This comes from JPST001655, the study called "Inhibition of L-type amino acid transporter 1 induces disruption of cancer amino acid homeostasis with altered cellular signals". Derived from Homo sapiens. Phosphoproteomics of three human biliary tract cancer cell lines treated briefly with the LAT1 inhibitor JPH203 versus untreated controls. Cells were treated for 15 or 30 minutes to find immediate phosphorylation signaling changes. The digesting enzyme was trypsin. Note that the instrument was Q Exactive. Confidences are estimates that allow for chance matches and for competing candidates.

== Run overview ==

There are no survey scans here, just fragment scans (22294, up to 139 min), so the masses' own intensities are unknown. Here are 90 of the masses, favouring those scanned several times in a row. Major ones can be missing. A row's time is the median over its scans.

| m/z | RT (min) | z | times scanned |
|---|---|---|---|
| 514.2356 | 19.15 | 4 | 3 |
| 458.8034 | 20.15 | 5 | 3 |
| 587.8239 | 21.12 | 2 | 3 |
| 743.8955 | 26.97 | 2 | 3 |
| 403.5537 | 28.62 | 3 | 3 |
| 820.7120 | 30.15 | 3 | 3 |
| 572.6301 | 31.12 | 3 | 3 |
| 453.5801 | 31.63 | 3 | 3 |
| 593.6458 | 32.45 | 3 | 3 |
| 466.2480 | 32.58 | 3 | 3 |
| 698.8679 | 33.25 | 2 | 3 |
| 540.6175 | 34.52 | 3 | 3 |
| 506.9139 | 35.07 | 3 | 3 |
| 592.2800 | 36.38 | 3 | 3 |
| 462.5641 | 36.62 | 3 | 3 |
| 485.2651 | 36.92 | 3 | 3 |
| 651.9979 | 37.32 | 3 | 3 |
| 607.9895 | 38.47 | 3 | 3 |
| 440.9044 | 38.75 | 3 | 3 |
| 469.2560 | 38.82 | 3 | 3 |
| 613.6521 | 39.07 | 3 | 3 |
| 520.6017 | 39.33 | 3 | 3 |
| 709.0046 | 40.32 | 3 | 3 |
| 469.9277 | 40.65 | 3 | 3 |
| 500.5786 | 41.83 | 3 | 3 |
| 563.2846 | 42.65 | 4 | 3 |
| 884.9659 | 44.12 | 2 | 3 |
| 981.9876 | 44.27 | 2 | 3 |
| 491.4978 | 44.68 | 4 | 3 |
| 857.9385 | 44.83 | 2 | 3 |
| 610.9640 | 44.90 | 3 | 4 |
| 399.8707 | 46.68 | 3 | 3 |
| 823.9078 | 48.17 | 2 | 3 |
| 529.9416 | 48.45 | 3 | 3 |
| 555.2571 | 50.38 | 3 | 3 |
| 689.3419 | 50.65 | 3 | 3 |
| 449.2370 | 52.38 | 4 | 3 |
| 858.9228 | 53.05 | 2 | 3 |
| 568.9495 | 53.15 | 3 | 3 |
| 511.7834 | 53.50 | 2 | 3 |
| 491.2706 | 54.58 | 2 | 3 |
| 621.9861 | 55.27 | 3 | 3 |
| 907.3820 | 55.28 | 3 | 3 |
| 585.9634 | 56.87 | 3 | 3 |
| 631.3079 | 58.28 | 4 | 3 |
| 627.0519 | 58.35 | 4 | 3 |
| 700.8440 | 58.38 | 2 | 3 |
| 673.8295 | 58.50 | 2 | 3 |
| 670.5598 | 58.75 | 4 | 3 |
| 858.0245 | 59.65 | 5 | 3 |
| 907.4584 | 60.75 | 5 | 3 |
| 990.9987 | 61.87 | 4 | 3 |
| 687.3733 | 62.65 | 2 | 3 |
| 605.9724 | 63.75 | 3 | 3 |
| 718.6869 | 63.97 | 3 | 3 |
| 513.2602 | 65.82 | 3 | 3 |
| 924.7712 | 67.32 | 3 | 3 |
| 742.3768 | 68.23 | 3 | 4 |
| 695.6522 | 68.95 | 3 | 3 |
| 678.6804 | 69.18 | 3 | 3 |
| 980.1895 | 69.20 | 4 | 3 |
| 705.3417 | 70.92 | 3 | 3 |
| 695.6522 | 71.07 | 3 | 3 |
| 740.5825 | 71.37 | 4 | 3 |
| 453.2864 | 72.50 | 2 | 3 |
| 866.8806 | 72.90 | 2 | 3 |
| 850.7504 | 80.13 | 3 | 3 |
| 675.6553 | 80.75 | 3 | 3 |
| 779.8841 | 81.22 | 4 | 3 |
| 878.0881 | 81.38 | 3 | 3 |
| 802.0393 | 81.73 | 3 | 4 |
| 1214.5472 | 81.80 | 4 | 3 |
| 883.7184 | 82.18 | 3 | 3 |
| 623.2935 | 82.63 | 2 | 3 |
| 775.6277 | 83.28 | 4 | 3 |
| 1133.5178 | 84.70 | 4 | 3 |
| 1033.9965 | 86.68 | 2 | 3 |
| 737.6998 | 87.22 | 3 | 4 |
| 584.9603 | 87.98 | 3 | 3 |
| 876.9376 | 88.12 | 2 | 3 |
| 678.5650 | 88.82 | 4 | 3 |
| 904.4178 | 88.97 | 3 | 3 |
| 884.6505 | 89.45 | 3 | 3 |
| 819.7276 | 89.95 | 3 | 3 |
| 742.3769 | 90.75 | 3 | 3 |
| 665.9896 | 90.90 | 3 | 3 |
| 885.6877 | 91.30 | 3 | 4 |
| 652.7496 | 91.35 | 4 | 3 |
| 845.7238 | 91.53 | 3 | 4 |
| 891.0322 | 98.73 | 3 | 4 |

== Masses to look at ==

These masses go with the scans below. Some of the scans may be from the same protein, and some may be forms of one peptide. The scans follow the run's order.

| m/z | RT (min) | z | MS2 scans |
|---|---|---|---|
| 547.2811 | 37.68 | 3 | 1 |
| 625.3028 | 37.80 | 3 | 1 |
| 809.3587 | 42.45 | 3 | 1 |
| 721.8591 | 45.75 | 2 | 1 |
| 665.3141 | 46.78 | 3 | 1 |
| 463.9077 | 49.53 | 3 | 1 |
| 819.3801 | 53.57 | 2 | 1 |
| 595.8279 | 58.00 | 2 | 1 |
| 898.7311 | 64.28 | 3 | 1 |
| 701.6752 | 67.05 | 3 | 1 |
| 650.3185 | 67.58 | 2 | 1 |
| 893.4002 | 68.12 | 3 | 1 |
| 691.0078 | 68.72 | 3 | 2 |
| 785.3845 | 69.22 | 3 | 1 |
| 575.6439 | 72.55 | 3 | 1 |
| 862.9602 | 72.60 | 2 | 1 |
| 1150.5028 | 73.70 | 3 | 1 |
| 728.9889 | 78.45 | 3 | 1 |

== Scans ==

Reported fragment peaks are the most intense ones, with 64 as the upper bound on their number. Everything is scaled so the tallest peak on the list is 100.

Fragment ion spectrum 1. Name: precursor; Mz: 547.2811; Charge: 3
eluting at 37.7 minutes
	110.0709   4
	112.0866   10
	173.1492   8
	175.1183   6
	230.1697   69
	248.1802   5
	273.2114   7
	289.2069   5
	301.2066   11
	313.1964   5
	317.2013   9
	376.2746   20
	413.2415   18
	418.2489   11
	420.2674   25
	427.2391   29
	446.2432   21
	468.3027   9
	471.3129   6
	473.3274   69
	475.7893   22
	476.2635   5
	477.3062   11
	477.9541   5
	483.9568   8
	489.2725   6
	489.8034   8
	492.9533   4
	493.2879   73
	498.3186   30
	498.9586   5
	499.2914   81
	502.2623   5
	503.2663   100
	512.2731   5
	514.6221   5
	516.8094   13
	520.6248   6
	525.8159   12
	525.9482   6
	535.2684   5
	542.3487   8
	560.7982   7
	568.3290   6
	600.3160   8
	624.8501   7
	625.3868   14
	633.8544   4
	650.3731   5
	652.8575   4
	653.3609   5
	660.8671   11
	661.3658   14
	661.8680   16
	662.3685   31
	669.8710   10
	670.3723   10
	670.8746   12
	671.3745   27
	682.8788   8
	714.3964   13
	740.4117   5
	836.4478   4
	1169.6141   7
Fragment annotation: 112.0866 [imm. R-NH3], 230.1697 [cleaved tag], 289.2069 [a1], 317.2013 [b1], 376.2746 [y1], 418.2489 [a2], 427.2391 [b6^2+], 446.2432 [b2], 473.3274 [y2], 503.2663 [b3], 514.6221 [precursor-H3PO4^3+], 525.9482 [precursor-CH4SO^3+], 535.2684 [b8-H3PO4^2+], 542.3487 [y3-H3PO4], 600.3160 [b4], 836.4478 [b6-NH3]
Suggested sequence: (tmt)-SEGPPRM(ox)S(ph)PK(tmt)
Probability: 0.99
Source protein: Ataxin-2 (ATXN2, Q99700)

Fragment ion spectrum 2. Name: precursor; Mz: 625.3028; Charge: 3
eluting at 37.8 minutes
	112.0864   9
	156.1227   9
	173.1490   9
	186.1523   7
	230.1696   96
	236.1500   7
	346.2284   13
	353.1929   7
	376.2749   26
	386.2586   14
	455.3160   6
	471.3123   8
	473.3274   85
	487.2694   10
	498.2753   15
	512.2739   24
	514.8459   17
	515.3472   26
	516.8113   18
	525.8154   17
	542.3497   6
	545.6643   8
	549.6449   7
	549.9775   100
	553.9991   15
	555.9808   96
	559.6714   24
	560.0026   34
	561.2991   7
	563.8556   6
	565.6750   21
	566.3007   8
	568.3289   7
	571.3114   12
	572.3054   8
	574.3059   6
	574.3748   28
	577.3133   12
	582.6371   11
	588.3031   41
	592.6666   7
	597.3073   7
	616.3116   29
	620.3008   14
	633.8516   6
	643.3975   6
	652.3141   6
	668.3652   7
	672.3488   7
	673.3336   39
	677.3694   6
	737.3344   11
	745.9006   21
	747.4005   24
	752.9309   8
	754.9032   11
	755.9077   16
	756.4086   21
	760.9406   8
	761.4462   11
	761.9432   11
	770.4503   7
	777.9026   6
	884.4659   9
Relative to scan 1, the neutral mass is about 234.07 Da heavier. Recurring here: scan 1's y1 and y2. Shifted by that mass: scan 1's b3 to 737.3344 (b5 here).
Fragment annotation: 112.0864 [imm. R-NH3], 230.1696 [cleaved tag], 376.2749 [y1], 455.3160 [y2-H2O], 473.3274 [y2], 487.2694 [b3-CH4SO], 542.3497 [y3-H3PO4], 616.3116 [b4-CH4SO], 652.3141 [b10-H3PO4^2+], 673.3336 [b5-CH4SO], 737.3344 [b5]
Suggested sequence: (tmt)-M(ox)SSEGPPRM(ox)S(ph)PK(tmt)
Probability: 0.90
Source protein: Ataxin-2 (ATXN2, Q99700)

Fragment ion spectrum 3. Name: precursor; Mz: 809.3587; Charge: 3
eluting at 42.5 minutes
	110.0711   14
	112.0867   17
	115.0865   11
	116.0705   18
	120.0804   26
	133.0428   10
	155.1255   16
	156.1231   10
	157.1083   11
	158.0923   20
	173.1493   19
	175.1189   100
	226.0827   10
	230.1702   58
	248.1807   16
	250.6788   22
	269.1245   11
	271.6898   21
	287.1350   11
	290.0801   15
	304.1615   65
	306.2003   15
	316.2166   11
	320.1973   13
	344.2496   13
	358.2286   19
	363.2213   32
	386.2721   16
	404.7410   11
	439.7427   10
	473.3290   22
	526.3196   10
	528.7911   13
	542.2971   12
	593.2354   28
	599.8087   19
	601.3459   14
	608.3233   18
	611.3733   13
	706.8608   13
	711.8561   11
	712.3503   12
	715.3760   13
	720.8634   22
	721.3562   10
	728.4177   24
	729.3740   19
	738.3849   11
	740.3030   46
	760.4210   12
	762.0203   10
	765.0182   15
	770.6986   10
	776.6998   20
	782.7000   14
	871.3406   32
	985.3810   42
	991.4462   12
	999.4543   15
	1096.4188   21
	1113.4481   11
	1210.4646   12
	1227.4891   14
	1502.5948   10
Fragment annotation: 112.0867 [imm. R-NH3], 120.0804 [imm. F], 133.0428 [imm. C(cam)], 157.1083 [y1-H2O], 158.0923 [y1-NH3], 175.1189 [y1], 230.1702 [cleaved tag], 271.6898 [b2^2+], 287.1350 [y2-NH3], 290.0801 [internal C(cam)E], 304.1615 [y2], 320.1973 [b3-NH3^2+], 363.2213 [b4-H3PO4^2+], 386.2721 [b1], 593.2354 [y4], 608.3233 [b9-H3PO4^2+], 729.3740 [b11-H3PO4^2+], 740.3030 [y5], 776.6998 [precursor-H3PO4^3+], 871.3406 [y6], 985.3810 [y7], 1096.4188 [y8-NH3], 1113.4481 [y8], 1210.4646 [y9-NH3], 1227.4891 [y9], 1502.5948 [y12]
Suggested sequence: (tmt)-RRNS(ph)TSSTNQNMFC(cam)EER
Probability: 0.85
Other contenders: (tmt)-RRNST(ph)SSTNQNMFC(cam)EER (confidence 0.05)
The site of the modification is ambiguous.
Source protein: GATOR1 complex protein DEPDC5 (DEPDC5, O75140)

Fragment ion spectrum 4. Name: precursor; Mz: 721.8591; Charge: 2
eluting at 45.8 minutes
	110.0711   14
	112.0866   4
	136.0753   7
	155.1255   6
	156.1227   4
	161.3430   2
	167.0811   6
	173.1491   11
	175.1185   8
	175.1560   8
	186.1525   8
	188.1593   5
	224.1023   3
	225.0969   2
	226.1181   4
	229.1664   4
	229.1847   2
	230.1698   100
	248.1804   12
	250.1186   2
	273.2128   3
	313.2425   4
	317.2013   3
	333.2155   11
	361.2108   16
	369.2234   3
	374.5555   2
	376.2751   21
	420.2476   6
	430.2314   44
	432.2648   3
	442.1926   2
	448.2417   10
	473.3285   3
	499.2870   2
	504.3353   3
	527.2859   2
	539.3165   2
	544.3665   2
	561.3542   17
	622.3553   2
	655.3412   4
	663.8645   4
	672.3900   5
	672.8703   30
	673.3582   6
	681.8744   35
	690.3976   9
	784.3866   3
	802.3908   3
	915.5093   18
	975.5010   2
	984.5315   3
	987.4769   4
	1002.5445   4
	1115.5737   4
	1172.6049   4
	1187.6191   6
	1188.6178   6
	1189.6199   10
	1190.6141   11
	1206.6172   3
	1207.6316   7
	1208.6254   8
Fragment annotation: 230.1698 [cleaved tag], 333.2155 [a1], 361.2108 [b1], 376.2751 [y1], 430.2314 [b2-H3PO4], 504.3353 [y2], 527.2859 [b3-H3PO4], 561.3542 [y3], 655.3412 [b4-H3PO4], 672.3900 [y4-H2O], 672.8703 [precursor-H3PO4^2+], 690.3976 [y4], 784.3866 [b5-H3PO4], 915.5093 [y6], 984.5315 [y7-H3PO4]
Suggested sequence: (tmt)-MS(ph)PQEGQK(tmt)
Probability: 0.99
Source protein: E3 ubiquitin-protein ligase TRIM22 (TRIM22, Q8IYM9)

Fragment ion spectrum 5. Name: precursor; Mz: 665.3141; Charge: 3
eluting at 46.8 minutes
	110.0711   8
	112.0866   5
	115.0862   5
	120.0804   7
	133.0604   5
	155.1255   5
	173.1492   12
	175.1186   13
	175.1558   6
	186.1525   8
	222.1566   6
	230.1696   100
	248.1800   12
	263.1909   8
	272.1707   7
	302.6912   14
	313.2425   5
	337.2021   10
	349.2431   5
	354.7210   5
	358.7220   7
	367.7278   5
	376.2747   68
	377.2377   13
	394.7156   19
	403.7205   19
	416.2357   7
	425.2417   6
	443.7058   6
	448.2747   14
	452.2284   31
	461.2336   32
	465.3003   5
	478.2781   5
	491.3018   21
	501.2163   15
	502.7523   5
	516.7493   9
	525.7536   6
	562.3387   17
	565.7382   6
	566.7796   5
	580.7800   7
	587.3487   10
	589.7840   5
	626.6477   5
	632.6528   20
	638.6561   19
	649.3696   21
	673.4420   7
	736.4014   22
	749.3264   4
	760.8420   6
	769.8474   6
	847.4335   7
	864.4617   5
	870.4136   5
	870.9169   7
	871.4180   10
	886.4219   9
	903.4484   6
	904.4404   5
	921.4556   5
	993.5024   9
Fragment annotation: 112.0866 [imm. R-NH3], 120.0804 [imm. F], 230.1696 [cleaved tag], 302.6912 [b3^2+], 337.2021 [b4-H3PO4^2+], 349.2431 [a1], 376.2747 [y1], 377.2377 [b1], 394.7156 [b5-H3PO4^2+], 443.7058 [b5^2+], 448.2747 [b2], 452.2284 [b6-H3PO4^2+], 491.3018 [y2], 501.2163 [b6^2+], 516.7493 [b7-H3PO4^2+], 562.3387 [y3], 565.7382 [b7^2+], 580.7800 [b8-H3PO4^2+], 587.3487 [b3-NH3], 632.6528 [precursor-H3PO4^3+], 649.3696 [y4], 736.4014 [y5], 760.8420 [b12-H3PO4^2+], 847.4335 [y6-NH3], 864.4617 [y6], 903.4484 [b6-H3PO4], 993.5024 [y7]
Suggested sequence: (tmt)-FARS(ph)DDEQSSADK(tmt)
Probability: 0.99
Source protein: Aryl hydrocarbon receptor nuclear translocator (ARNT, P27540)

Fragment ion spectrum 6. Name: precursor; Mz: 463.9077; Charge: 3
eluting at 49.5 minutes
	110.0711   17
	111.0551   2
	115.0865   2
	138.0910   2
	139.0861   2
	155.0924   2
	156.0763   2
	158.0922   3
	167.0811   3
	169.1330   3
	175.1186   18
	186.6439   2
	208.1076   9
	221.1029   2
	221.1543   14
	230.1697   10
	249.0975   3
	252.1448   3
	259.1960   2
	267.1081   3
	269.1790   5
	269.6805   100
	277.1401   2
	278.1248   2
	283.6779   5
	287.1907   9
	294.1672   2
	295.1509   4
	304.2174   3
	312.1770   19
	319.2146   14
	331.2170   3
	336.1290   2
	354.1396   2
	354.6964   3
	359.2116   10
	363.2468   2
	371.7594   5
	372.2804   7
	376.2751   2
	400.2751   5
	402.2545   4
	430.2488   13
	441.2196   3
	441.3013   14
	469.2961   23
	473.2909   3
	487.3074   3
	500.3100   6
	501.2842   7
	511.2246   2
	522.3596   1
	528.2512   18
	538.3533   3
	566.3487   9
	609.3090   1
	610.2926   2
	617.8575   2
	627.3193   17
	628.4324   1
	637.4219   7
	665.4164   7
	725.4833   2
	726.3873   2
Fragment annotation: 110.0711 [imm. H], 158.0922 [y1-NH3], 175.1186 [y1], 230.1697 [cleaved tag], 259.1960 [a1], 287.1907 [b1], 294.1672 [y2-H2O], 295.1509 [y2-NH3], 312.1770 [y2], 336.1290 [internal SEH-H2O], 354.1396 [internal SEH], 354.6964 [y6-H2O^2+], 372.2804 [a2], 400.2751 [b2], 441.2196 [y3], 469.2961 [b3-H3PO4], 511.2246 [y4-NH3], 528.2512 [y4], 566.3487 [b4-H3PO4], 609.3090 [y5-H2O], 610.2926 [y5-NH3], 627.3193 [y5], 665.4164 [b5-H3PO4], 726.3873 [y6]
Suggested sequence: (tmt)-GIS(ph)PVVSEHR
Probability: 0.99
Source protein: Ataxin-2 (ATXN2, Q99700)

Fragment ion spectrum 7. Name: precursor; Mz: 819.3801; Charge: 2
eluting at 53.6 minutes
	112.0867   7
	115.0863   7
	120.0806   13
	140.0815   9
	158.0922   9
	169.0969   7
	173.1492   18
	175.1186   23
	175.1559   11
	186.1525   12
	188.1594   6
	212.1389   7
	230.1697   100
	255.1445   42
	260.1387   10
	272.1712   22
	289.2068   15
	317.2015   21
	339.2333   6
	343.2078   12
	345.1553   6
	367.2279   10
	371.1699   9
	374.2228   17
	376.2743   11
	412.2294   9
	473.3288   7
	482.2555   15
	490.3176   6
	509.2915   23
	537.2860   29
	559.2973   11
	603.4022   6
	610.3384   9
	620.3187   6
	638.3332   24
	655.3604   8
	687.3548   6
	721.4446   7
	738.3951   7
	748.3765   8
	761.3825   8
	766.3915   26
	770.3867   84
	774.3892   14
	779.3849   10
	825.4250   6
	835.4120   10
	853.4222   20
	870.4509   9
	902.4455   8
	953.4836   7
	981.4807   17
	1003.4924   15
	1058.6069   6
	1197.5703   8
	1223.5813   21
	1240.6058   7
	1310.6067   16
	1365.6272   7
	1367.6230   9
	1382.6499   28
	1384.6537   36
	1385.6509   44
Fragment annotation: 112.0867 [imm. R-NH3], 120.0806 [imm. F], 158.0922 [y1-NH3], 169.0969 [internal AP], 175.1186 [y1], 230.1697 [cleaved tag], 255.1445 [y2-NH3], 272.1712 [y2], 289.2068 [a1], 317.2015 [b1], 343.2078 [y3], 374.2228 [b2], 412.2294 [y4-H3PO4], 509.2915 [a3], 537.2860 [b3], 559.2973 [y5-H3PO4], 610.3384 [a4], 620.3187 [b4-H2O], 638.3332 [b4], 687.3548 [y6-H3PO4], 738.3951 [a5], 748.3765 [b5-H2O], 766.3915 [b5], 770.3867 [precursor-H3PO4^2+], 774.3892 [y7-H3PO4], 825.4250 [a6], 835.4120 [b6-H2O], 853.4222 [b6], 902.4455 [y8-H3PO4], 953.4836 [a7], 981.4807 [b7], 1003.4924 [y9-H3PO4], 1197.5703 [b9-H3PO4], 1223.5813 [y11-H3PO4]
Suggested sequence: (tmt)-SGYTQSQFS(ph)APR
Probability: 0.99
Source protein: Caprin-1 (CAPRIN1, Q14444)

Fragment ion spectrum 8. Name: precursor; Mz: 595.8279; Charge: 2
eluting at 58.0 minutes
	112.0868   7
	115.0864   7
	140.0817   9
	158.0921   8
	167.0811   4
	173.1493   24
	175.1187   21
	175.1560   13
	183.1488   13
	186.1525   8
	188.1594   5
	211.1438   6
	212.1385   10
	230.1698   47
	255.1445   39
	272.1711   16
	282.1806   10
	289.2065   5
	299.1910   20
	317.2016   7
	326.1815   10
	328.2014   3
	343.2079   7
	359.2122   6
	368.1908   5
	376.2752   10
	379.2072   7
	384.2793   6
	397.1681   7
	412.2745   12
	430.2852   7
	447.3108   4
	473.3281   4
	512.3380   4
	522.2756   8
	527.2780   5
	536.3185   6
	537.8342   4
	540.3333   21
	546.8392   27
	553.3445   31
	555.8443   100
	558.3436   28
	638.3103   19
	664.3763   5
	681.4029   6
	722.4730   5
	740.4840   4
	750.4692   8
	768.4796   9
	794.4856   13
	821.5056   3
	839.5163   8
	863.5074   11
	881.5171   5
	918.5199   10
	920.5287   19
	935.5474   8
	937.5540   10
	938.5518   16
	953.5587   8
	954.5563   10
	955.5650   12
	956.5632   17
Fragment annotation: 112.0868 [imm. R-NH3], 158.0921 [y1-NH3], 175.1187 [y1], 230.1698 [cleaved tag], 255.1445 [y2-NH3], 272.1711 [y2], 282.1806 [internal PLA], 326.1815 [y3-NH3], 343.2079 [y3], 397.1681 [b1], 412.2745 [b2-H3PO4], 536.3185 [y5-NH3], 540.3333 [b3-H3PO4], 546.8392 [precursor-H3PO4^2+], 553.3445 [y5], 638.3103 [b3], 664.3763 [y6-NH3], 681.4029 [y6], 750.4692 [b5-H3PO4], 794.4856 [y7], 821.5056 [b6-H3PO4]
Suggested sequence: (tmt)-S(ph)LQPLAPR
Probability: 0.99
Source protein: Major vault protein (MVP, Q14764)

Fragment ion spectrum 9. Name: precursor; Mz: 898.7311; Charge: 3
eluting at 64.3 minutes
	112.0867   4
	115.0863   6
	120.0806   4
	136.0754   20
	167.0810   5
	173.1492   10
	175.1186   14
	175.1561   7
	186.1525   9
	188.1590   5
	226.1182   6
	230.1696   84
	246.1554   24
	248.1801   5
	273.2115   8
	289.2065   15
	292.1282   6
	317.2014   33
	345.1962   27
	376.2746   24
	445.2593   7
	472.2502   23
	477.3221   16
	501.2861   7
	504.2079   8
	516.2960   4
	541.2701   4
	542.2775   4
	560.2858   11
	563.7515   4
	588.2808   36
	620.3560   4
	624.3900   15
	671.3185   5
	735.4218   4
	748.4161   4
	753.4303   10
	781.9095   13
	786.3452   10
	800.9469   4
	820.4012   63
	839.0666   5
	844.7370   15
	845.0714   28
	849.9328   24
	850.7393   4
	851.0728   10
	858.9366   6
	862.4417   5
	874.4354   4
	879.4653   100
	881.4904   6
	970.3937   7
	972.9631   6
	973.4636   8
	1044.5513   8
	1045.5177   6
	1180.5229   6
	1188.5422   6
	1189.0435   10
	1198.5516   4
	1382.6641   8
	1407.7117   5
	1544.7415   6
Fragment annotation: 112.0867 [imm. R-NH3], 120.0806 [imm. F], 136.0754 [imm. Y], 230.1696 [cleaved tag], 317.2014 [a1], 345.1962 [b1], 376.2746 [y1], 445.2593 [a2], 477.3221 [y2], 560.2858 [a3], 588.2808 [b3], 624.3900 [y3], 671.3185 [b4-CH4SO], 735.4218 [y4-H2O], 753.4303 [y4], 781.9095 [y10^2+], 786.3452 [b5-CH4SO], 881.4904 [y5], 1044.5513 [y6]
Suggested sequence: (tmt)-DQDM(ox)DS(ph)DRAYQYQEFTK(tmt)
Probability: 0.85
Other contenders: (tmt)-DQDM(ox)DSDRAY(ph)QYQEFTK(tmt) (confidence 0.15)
The site of the modification is ambiguous.
Source protein: G patch domain-containing protein 2 (GPATCH2, Q9NW75)

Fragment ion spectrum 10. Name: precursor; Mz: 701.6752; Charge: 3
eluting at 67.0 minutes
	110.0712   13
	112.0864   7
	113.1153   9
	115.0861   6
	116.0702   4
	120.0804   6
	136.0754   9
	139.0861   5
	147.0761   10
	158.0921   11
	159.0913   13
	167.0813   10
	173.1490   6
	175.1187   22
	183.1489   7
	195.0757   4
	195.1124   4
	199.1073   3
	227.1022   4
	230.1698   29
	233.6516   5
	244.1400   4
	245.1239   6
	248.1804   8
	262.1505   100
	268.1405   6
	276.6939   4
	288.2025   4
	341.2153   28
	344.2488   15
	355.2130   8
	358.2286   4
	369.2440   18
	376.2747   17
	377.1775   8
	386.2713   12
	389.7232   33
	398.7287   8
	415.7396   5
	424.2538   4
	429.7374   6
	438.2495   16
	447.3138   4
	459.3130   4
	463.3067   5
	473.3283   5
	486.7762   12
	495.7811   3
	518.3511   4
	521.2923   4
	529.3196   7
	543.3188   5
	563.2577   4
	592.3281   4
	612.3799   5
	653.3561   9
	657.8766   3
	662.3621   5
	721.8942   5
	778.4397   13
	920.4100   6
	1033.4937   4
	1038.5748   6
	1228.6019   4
Fragment annotation: 112.0864 [imm. R-NH3], 158.0921 [y1-NH3], 159.0913 [imm. W], 175.1187 [y1], 195.1124 [internal PP], 199.1073 [internal PE-CO], 227.1022 [internal PE], 230.1698 [cleaved tag], 233.6516 [b2-NH3^2+], 244.1400 [y2-H2O], 245.1239 [y2-NH3], 262.1505 [y2], 355.2130 [b4^2+], 386.2713 [b1], 389.7232 [b5-H3PO4^2+], 438.2495 [b6-H3PO4^2+], 486.7762 [b7-H3PO4^2+], 543.3188 [b8-H3PO4^2+], 721.8942 [b11-H3PO4^2+], 778.4397 [b5-H3PO4]
Suggested sequence: (tmt)-RPPES(ph)PPIVEEWNSR with an M+1 precursor
Probability: 0.75
Other contenders: none of these (confidence 0.25)
Source protein: RNA guanine-N7 methyltransferase activating subunit (RAMAC, Q9BTL3) (or a close relative), if the peptide is right

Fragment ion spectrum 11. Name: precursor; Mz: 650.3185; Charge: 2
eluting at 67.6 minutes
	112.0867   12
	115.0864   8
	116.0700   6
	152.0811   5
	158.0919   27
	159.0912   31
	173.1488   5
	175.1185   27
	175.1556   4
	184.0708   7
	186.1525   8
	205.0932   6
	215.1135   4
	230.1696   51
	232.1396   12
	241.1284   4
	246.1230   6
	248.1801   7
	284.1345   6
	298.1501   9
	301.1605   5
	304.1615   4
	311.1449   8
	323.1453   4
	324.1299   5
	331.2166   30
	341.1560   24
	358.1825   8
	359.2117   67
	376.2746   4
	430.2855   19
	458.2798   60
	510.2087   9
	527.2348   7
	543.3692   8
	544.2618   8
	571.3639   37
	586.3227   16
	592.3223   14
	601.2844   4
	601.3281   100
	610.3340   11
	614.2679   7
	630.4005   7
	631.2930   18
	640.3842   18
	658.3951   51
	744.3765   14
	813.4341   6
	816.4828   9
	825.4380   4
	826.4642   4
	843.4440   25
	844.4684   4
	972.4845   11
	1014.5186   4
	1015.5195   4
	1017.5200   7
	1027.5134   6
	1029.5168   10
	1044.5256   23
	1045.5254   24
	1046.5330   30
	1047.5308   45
Fragment annotation: 112.0867 [imm. R-NH3], 158.0919 [y1-NH3], 159.0912 [imm. W], 175.1185 [y1], 215.1135 [y2-NH3], 230.1696 [cleaved tag], 232.1396 [y2], 301.1605 [y3-H3PO4], 331.2166 [a1], 358.1825 [y4-H3PO4], 359.2117 [b1], 430.2855 [a2], 458.2798 [b2], 543.3692 [a3], 544.2618 [y5-H3PO4], 571.3639 [b3], 601.3281 [precursor-H3PO4^2+], 630.4005 [a4], 631.2930 [y6-H3PO4], 640.3842 [b4-H2O], 658.3951 [b4], 744.3765 [y7-H3PO4], 816.4828 [a5], 826.4642 [b5-H2O], 843.4440 [y8-H3PO4], 844.4684 [b5]
Suggested sequence: (tmt)-EVISWGS(ph)GR
Probability: 0.99
Source protein: Ataxin-2 (ATXN2, Q99700)

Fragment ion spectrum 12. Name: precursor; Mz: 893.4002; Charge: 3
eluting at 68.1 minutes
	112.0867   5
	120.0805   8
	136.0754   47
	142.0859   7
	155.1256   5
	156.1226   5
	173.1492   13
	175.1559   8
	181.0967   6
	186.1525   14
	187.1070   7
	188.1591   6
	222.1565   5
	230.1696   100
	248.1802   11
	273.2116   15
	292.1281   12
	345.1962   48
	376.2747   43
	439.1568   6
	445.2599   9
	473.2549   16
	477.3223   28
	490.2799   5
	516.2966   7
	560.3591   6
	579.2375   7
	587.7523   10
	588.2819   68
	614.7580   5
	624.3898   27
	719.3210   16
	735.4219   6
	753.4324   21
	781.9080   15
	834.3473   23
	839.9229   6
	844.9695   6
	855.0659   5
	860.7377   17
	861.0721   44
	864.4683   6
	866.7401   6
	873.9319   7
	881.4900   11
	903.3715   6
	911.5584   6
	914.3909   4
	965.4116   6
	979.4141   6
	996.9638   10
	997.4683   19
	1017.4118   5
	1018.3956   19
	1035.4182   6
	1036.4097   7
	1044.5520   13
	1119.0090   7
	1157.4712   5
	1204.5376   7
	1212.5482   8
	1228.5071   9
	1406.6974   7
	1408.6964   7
Compared with scan 9, this peptide measures about 15.99 Da lighter. Recurring here: that scan's b3, y1, y2, y3, y4, y5, y6 and y10^2+.
Fragment annotation: 112.0867 [imm. R-NH3], 120.0805 [imm. F], 136.0754 [imm. Y], 230.1696 [cleaved tag], 292.1281 [internal YQ], 345.1962 [b1], 376.2747 [y1], 445.2599 [a2], 473.2549 [b2], 477.3223 [y2], 587.7523 [b8-H3PO4^2+], 588.2819 [b3], 624.3898 [y3], 719.3210 [b4], 735.4219 [y4-H2O], 753.4324 [y4], 781.9080 [y10^2+], 834.3473 [b5], 860.7377 [precursor-H3PO4^3+], 861.0721 [precursor-H3PO4^3+ 13C], 864.4683 [y5-NH3], 873.9319 [y12-H3PO4^2+], 881.4900 [y5], 903.3715 [b6-H3PO4], 914.3909 [b13-H3PO4^2+], 996.9638 [y14-H3PO4^2+], 997.4683 [y14-H3PO4^2+ 13C], 1018.3956 [b7-H3PO4], 1044.5520 [y6]
Suggested sequence: (tmt)-DQDMDS(ph)DRAYQYQEFTK(tmt)
Probability: 0.99
Source protein: G patch domain-containing protein 2 (GPATCH2, Q9NW75)

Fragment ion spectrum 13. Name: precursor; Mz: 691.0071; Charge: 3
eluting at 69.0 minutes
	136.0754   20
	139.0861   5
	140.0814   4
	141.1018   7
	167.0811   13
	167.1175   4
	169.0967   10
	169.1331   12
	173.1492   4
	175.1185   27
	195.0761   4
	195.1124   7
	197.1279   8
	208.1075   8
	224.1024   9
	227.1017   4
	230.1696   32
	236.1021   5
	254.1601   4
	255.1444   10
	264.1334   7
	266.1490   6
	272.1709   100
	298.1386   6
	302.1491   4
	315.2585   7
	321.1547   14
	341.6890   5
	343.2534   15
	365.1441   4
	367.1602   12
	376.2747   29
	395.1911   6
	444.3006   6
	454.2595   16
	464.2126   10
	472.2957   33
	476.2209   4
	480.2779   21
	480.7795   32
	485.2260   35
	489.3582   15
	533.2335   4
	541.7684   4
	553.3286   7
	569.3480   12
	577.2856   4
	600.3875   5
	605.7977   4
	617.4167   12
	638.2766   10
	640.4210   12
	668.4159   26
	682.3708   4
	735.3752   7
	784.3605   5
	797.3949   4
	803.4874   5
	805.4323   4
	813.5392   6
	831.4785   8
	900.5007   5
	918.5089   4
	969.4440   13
Fragment annotation: 136.0754 [imm. Y], 175.1185 [y1], 230.1696 [cleaved tag], 254.1601 [y2-H2O], 255.1444 [y2-NH3], 272.1709 [y2], 315.2585 [a1], 343.2534 [b1], 367.1602 [internal PPGD], 444.3006 [a2], 464.2126 [internal PPPGD], 472.2957 [b2], 569.3480 [b3], 640.4210 [a4], 668.4159 [b4], 735.3752 [y7], 803.4874 [a5], 831.4785 [b5], 900.5007 [b6-H2O], 918.5089 [b6]
Suggested sequence: (tmt)-LEPVYSPPGS(ph)PPPGDPR
Probability: 0.95
Source protein: Isoform 2 of Ribosomal protein S6 kinase alpha-4 (RPS6KA4, O75676-2) (or a close relative)

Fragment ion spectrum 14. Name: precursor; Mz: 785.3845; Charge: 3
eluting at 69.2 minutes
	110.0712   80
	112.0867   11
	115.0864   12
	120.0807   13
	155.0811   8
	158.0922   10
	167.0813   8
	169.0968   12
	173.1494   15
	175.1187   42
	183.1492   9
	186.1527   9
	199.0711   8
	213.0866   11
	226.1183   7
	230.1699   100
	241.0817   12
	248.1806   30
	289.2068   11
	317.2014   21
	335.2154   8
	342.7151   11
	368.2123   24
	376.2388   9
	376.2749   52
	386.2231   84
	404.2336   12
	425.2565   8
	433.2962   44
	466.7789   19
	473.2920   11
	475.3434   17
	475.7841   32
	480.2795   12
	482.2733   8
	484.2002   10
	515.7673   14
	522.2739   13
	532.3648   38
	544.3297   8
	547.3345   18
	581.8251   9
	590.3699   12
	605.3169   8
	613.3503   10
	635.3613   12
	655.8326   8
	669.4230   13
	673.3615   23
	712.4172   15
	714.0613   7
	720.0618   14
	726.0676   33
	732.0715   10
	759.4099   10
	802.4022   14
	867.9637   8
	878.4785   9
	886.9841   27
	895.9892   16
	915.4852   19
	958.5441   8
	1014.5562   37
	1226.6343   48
Fragment annotation: 112.0867 [imm. R-NH3], 158.0922 [y1-NH3], 175.1187 [y1], 226.1183 [internal GPA], 230.1699 [cleaved tag], 289.2068 [a1], 317.2014 [b1], 386.2231 [b2-H3PO4], 482.2733 [y5-NH3], 484.2002 [b2], 515.7673 [b7-H3PO4^2+], 673.3615 [y7], 802.4022 [y8], 886.9841 [y17-H3PO4^2+], 915.4852 [y9], 1014.5562 [y10], 1226.6343 [y12]
Suggested sequence: (tmt)-SS(ph)PPLRT(ph)PDVLESSGPAVR
Probability: 0.90
Source protein: Isoform 2 of Ribosomal protein S6 kinase alpha-4 (RPS6KA4, O75676-2) (or a close relative)

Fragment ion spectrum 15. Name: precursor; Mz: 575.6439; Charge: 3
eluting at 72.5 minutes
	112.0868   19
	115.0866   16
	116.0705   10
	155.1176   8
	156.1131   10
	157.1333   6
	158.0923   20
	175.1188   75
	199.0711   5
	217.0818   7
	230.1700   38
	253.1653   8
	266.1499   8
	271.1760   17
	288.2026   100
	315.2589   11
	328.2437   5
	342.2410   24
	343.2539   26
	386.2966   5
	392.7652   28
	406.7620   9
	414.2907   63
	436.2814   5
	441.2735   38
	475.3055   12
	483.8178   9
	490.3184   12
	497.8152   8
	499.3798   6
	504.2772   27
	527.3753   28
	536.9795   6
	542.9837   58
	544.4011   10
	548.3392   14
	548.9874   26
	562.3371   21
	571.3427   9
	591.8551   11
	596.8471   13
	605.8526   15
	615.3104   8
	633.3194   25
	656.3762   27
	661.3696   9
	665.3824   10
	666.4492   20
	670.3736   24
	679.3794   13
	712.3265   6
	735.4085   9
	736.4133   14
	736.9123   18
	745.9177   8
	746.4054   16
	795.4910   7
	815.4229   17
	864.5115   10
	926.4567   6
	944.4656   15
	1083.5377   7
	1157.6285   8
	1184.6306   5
Fragment annotation: 112.0868 [imm. R-NH3], 158.0923 [y1-NH3], 175.1188 [y1], 199.0711 [internal ES-H2O], 217.0818 [internal ES], 230.1700 [cleaved tag], 271.1760 [y2-NH3], 288.2026 [y2], 315.2589 [a1], 342.2410 [b4^2+], 343.2539 [b1], 386.2966 [a2], 406.7620 [b5^2+], 414.2907 [b2], 441.2735 [b6-H3PO4^2+], 497.8152 [b7-H3PO4^2+], 499.3798 [a3], 504.2772 [y4], 527.3753 [b3], 542.9837 [precursor-H3PO4^3+], 562.3371 [b8-H3PO4^2+], 605.8526 [b9-H3PO4^2+], 615.3104 [y5-H2O], 633.3194 [y5], 666.4492 [b4-NH3], 670.3736 [b10-H3PO4^2+], 746.4054 [y6], 795.4910 [b5-NH3], 815.4229 [y7-H3PO4], 944.4656 [y8-H3PO4]
Suggested sequence: (tmt)-LAIRES(ph)IESEIR
Probability: 0.99
Source protein: Transitional endoplasmic reticulum ATPase (VCP, P55072)

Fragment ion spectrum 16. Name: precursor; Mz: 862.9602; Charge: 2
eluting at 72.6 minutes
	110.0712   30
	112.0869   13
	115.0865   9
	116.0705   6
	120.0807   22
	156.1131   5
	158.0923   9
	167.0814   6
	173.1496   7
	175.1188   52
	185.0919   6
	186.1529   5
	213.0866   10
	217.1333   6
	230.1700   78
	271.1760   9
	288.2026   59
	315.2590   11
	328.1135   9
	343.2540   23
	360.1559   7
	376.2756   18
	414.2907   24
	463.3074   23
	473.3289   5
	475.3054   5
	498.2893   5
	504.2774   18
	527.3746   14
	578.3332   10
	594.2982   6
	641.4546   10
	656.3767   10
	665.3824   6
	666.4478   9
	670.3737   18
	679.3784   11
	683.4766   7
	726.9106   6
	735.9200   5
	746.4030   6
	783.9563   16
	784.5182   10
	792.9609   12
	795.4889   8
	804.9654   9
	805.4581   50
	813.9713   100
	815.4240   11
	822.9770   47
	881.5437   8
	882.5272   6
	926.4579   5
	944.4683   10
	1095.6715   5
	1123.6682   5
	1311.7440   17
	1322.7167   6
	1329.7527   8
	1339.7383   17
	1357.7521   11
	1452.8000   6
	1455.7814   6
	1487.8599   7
Same neutral mass as scan 15, in a different charge state and at about the same time. The peaks in common include that scan's b1, b2, b3, y1, y2, y4 and y6.
Fragment annotation: 112.0869 [imm. R-NH3], 158.0923 [y1-NH3], 175.1188 [y1], 230.1700 [cleaved tag], 271.1760 [y2-NH3], 288.2026 [y2], 315.2590 [a1], 343.2540 [b1], 414.2907 [b2], 504.2774 [y4], 527.3746 [b3], 666.4478 [b4-NH3], 670.3737 [b10-H3PO4^2+], 683.4766 [b4], 726.9106 [b11-H3PO4^2+], 746.4030 [y6], 795.4889 [b5-NH3], 813.9713 [precursor-H3PO4^2+], 815.4240 [y7-H3PO4], 881.5437 [b6-H3PO4], 944.4683 [y8-H3PO4], 1123.6682 [b8-H3PO4], 1339.7383 [b10-H3PO4]
Suggested sequence: (tmt)-LAIRES(ph)IESEIR
Probability: 0.99
Source protein: Transitional endoplasmic reticulum ATPase (VCP, P55072)

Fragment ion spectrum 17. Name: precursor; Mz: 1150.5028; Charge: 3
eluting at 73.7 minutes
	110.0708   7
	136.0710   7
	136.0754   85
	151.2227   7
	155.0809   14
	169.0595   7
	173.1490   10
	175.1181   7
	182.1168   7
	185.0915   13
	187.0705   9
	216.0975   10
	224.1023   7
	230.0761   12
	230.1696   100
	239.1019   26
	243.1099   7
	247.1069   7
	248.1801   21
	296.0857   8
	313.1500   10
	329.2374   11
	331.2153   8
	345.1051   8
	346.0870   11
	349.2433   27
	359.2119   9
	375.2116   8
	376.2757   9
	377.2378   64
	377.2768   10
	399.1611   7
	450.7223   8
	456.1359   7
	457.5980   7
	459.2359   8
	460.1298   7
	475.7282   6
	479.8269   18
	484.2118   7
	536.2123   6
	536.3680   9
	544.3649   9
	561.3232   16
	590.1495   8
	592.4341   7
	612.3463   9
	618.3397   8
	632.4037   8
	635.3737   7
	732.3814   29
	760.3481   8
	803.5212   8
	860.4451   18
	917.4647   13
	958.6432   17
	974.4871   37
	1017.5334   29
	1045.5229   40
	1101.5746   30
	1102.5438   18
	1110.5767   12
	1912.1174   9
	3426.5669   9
Fragment annotation: 136.0754 [imm. Y], 216.0975 [internal GGT], 230.1696 [cleaved tag], 239.1019 [y2], 243.1099 [internal QGG], 313.1500 [internal PSQ], 345.1051 [internal DND], 346.0870 [internal DDD], 349.2433 [a1], 377.2378 [b1], 460.1298 [internal DNDD], 484.2118 [internal PSGNQ], 561.3232 [b3], 618.3397 [b4], 732.3814 [b5], 860.4451 [b6], 917.4647 [b7], 974.4871 [b8], 1017.5334 [a9], 1045.5229 [b9], 1102.5438 [b10]
Suggested sequence: (tmt)-FPSGNQGGAGPSQGSGGGTGGSVYTEDNDDDLYG
Probability: 0.90
Source protein: Transitional endoplasmic reticulum ATPase (VCP, P55072)

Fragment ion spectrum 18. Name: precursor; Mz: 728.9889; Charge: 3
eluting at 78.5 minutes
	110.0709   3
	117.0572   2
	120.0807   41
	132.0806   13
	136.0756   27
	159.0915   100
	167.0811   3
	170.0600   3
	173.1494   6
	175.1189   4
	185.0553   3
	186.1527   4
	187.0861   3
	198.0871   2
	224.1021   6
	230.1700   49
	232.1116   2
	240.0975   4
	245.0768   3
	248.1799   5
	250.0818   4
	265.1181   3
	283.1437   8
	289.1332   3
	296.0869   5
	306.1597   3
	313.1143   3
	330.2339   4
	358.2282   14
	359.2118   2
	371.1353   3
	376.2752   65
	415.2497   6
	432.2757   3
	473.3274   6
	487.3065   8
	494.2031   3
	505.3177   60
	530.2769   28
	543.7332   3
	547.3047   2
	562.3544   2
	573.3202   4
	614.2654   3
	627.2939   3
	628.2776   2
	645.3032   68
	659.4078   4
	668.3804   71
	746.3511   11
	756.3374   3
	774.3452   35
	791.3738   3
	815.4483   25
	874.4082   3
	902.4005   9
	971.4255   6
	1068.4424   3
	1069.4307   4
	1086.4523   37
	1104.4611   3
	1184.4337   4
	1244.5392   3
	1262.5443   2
Fragment annotation: 120.0807 [imm. F], 136.0756 [imm. Y], 159.0915 [imm. W], 230.1700 [cleaved tag], 245.0768 [internal DE], 330.2339 [a1], 358.2282 [b1], 376.2752 [y1], 415.2497 [b2], 487.3065 [y2-H2O], 505.3177 [y2], 530.2769 [b3], 627.2939 [b4-H2O], 628.2776 [b4-NH3], 645.3032 [b4], 668.3804 [y3], 746.3511 [a5], 756.3374 [b5-H2O], 774.3452 [b5], 815.4483 [y4], 874.4082 [a6], 902.4005 [b6], 971.4255 [b7-H3PO4], 1086.4523 [b8-H3PO4], 1184.4337 [b8]
Suggested sequence: (tmt)-QGDDEQS(ph)DWFYEK(tmt)
Probability: 0.99
Source protein: G patch domain-containing protein 2 (GPATCH2, Q9NW75)

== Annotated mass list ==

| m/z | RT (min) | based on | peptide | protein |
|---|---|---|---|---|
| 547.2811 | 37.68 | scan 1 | (tmt)-SEGPPRM(ox)S(ph)PK(tmt) | ATXN2 |
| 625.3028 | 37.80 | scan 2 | (tmt)-M(ox)SSEGPPRM(ox)S(ph)PK(tmt) | ATXN2 |
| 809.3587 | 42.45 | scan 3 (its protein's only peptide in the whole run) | (tmt)-RRNS(ph)TSSTNQNMFC(cam)EER (site uncertain) | DEPDC5 (rests on one peptide) |
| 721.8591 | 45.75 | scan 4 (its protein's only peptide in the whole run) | (tmt)-MS(ph)PQEGQK(tmt) | TRIM22 (rests on one peptide) |
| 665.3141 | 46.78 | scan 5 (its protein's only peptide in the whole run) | (tmt)-FARS(ph)DDEQSSADK(tmt) | ARNT (rests on one peptide) |
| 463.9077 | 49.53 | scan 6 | (tmt)-GIS(ph)PVVSEHR | ATXN2 |
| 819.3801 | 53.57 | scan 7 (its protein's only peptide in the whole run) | (tmt)-SGYTQSQFS(ph)APR | CAPRIN1 (rests on one peptide) |
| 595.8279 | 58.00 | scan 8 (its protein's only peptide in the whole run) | (tmt)-S(ph)LQPLAPR | MVP (rests on one peptide) |
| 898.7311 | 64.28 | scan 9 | (tmt)-DQDM(ox)DS(ph)DRAYQYQEFTK(tmt) (site uncertain) | GPATCH2 |
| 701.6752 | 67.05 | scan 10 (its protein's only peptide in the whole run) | (tmt)-RPPES(ph)PPIVEEWNSR with an M+1 precursor (uncertain) | RAMAC (or a close relative), if the peptide is right (rests on one peptide) |
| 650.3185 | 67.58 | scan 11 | (tmt)-EVISWGS(ph)GR | ATXN2 |
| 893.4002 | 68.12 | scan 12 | (tmt)-DQDMDS(ph)DRAYQYQEFTK(tmt) | GPATCH2 |
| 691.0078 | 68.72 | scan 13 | (tmt)-LEPVYSPPGS(ph)PPPGDPR | RPS6KA4 (or a close relative) |
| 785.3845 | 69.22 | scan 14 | (tmt)-SS(ph)PPLRT(ph)PDVLESSGPAVR | RPS6KA4 (or a close relative) |
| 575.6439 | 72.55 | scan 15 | (tmt)-LAIRES(ph)IESEIR | VCP |
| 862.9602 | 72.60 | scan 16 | (tmt)-LAIRES(ph)IESEIR | VCP |
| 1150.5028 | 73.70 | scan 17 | (tmt)-FPSGNQGGAGPSQGSGGGTGGSVYTEDNDDDLYG | VCP |
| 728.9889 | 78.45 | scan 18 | (tmt)-QGDDEQS(ph)DWFYEK(tmt) | GPATCH2 |

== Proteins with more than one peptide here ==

- Scans 1, 2, 6 and 11: 4 peptides of Ataxin-2 (ATXN2, Q99700). These scans cover residues 502-510, 615-626 and 782-791 of its 1313 residues.
- Scans 9, 12 and 18: 2 peptides of G patch domain-containing protein 2 (GPATCH2, Q9NW75). These scans cover residues 190-206 and 278-290 of its 528 residues.
- Scans 13 and 14: 2 peptides of Isoform 2 of Ribosomal protein S6 kinase alpha-4 (RPS6KA4, O75676-2). These scans cover residues 338-354 and 675-693 of its 766 residues. Each could also come from a close relative.
- Scans 15, 16 and 17: 2 peptides of Transitional endoplasmic reticulum ATPase (VCP, P55072). These scans cover residues 697-708 and 773-806 of its 806 residues.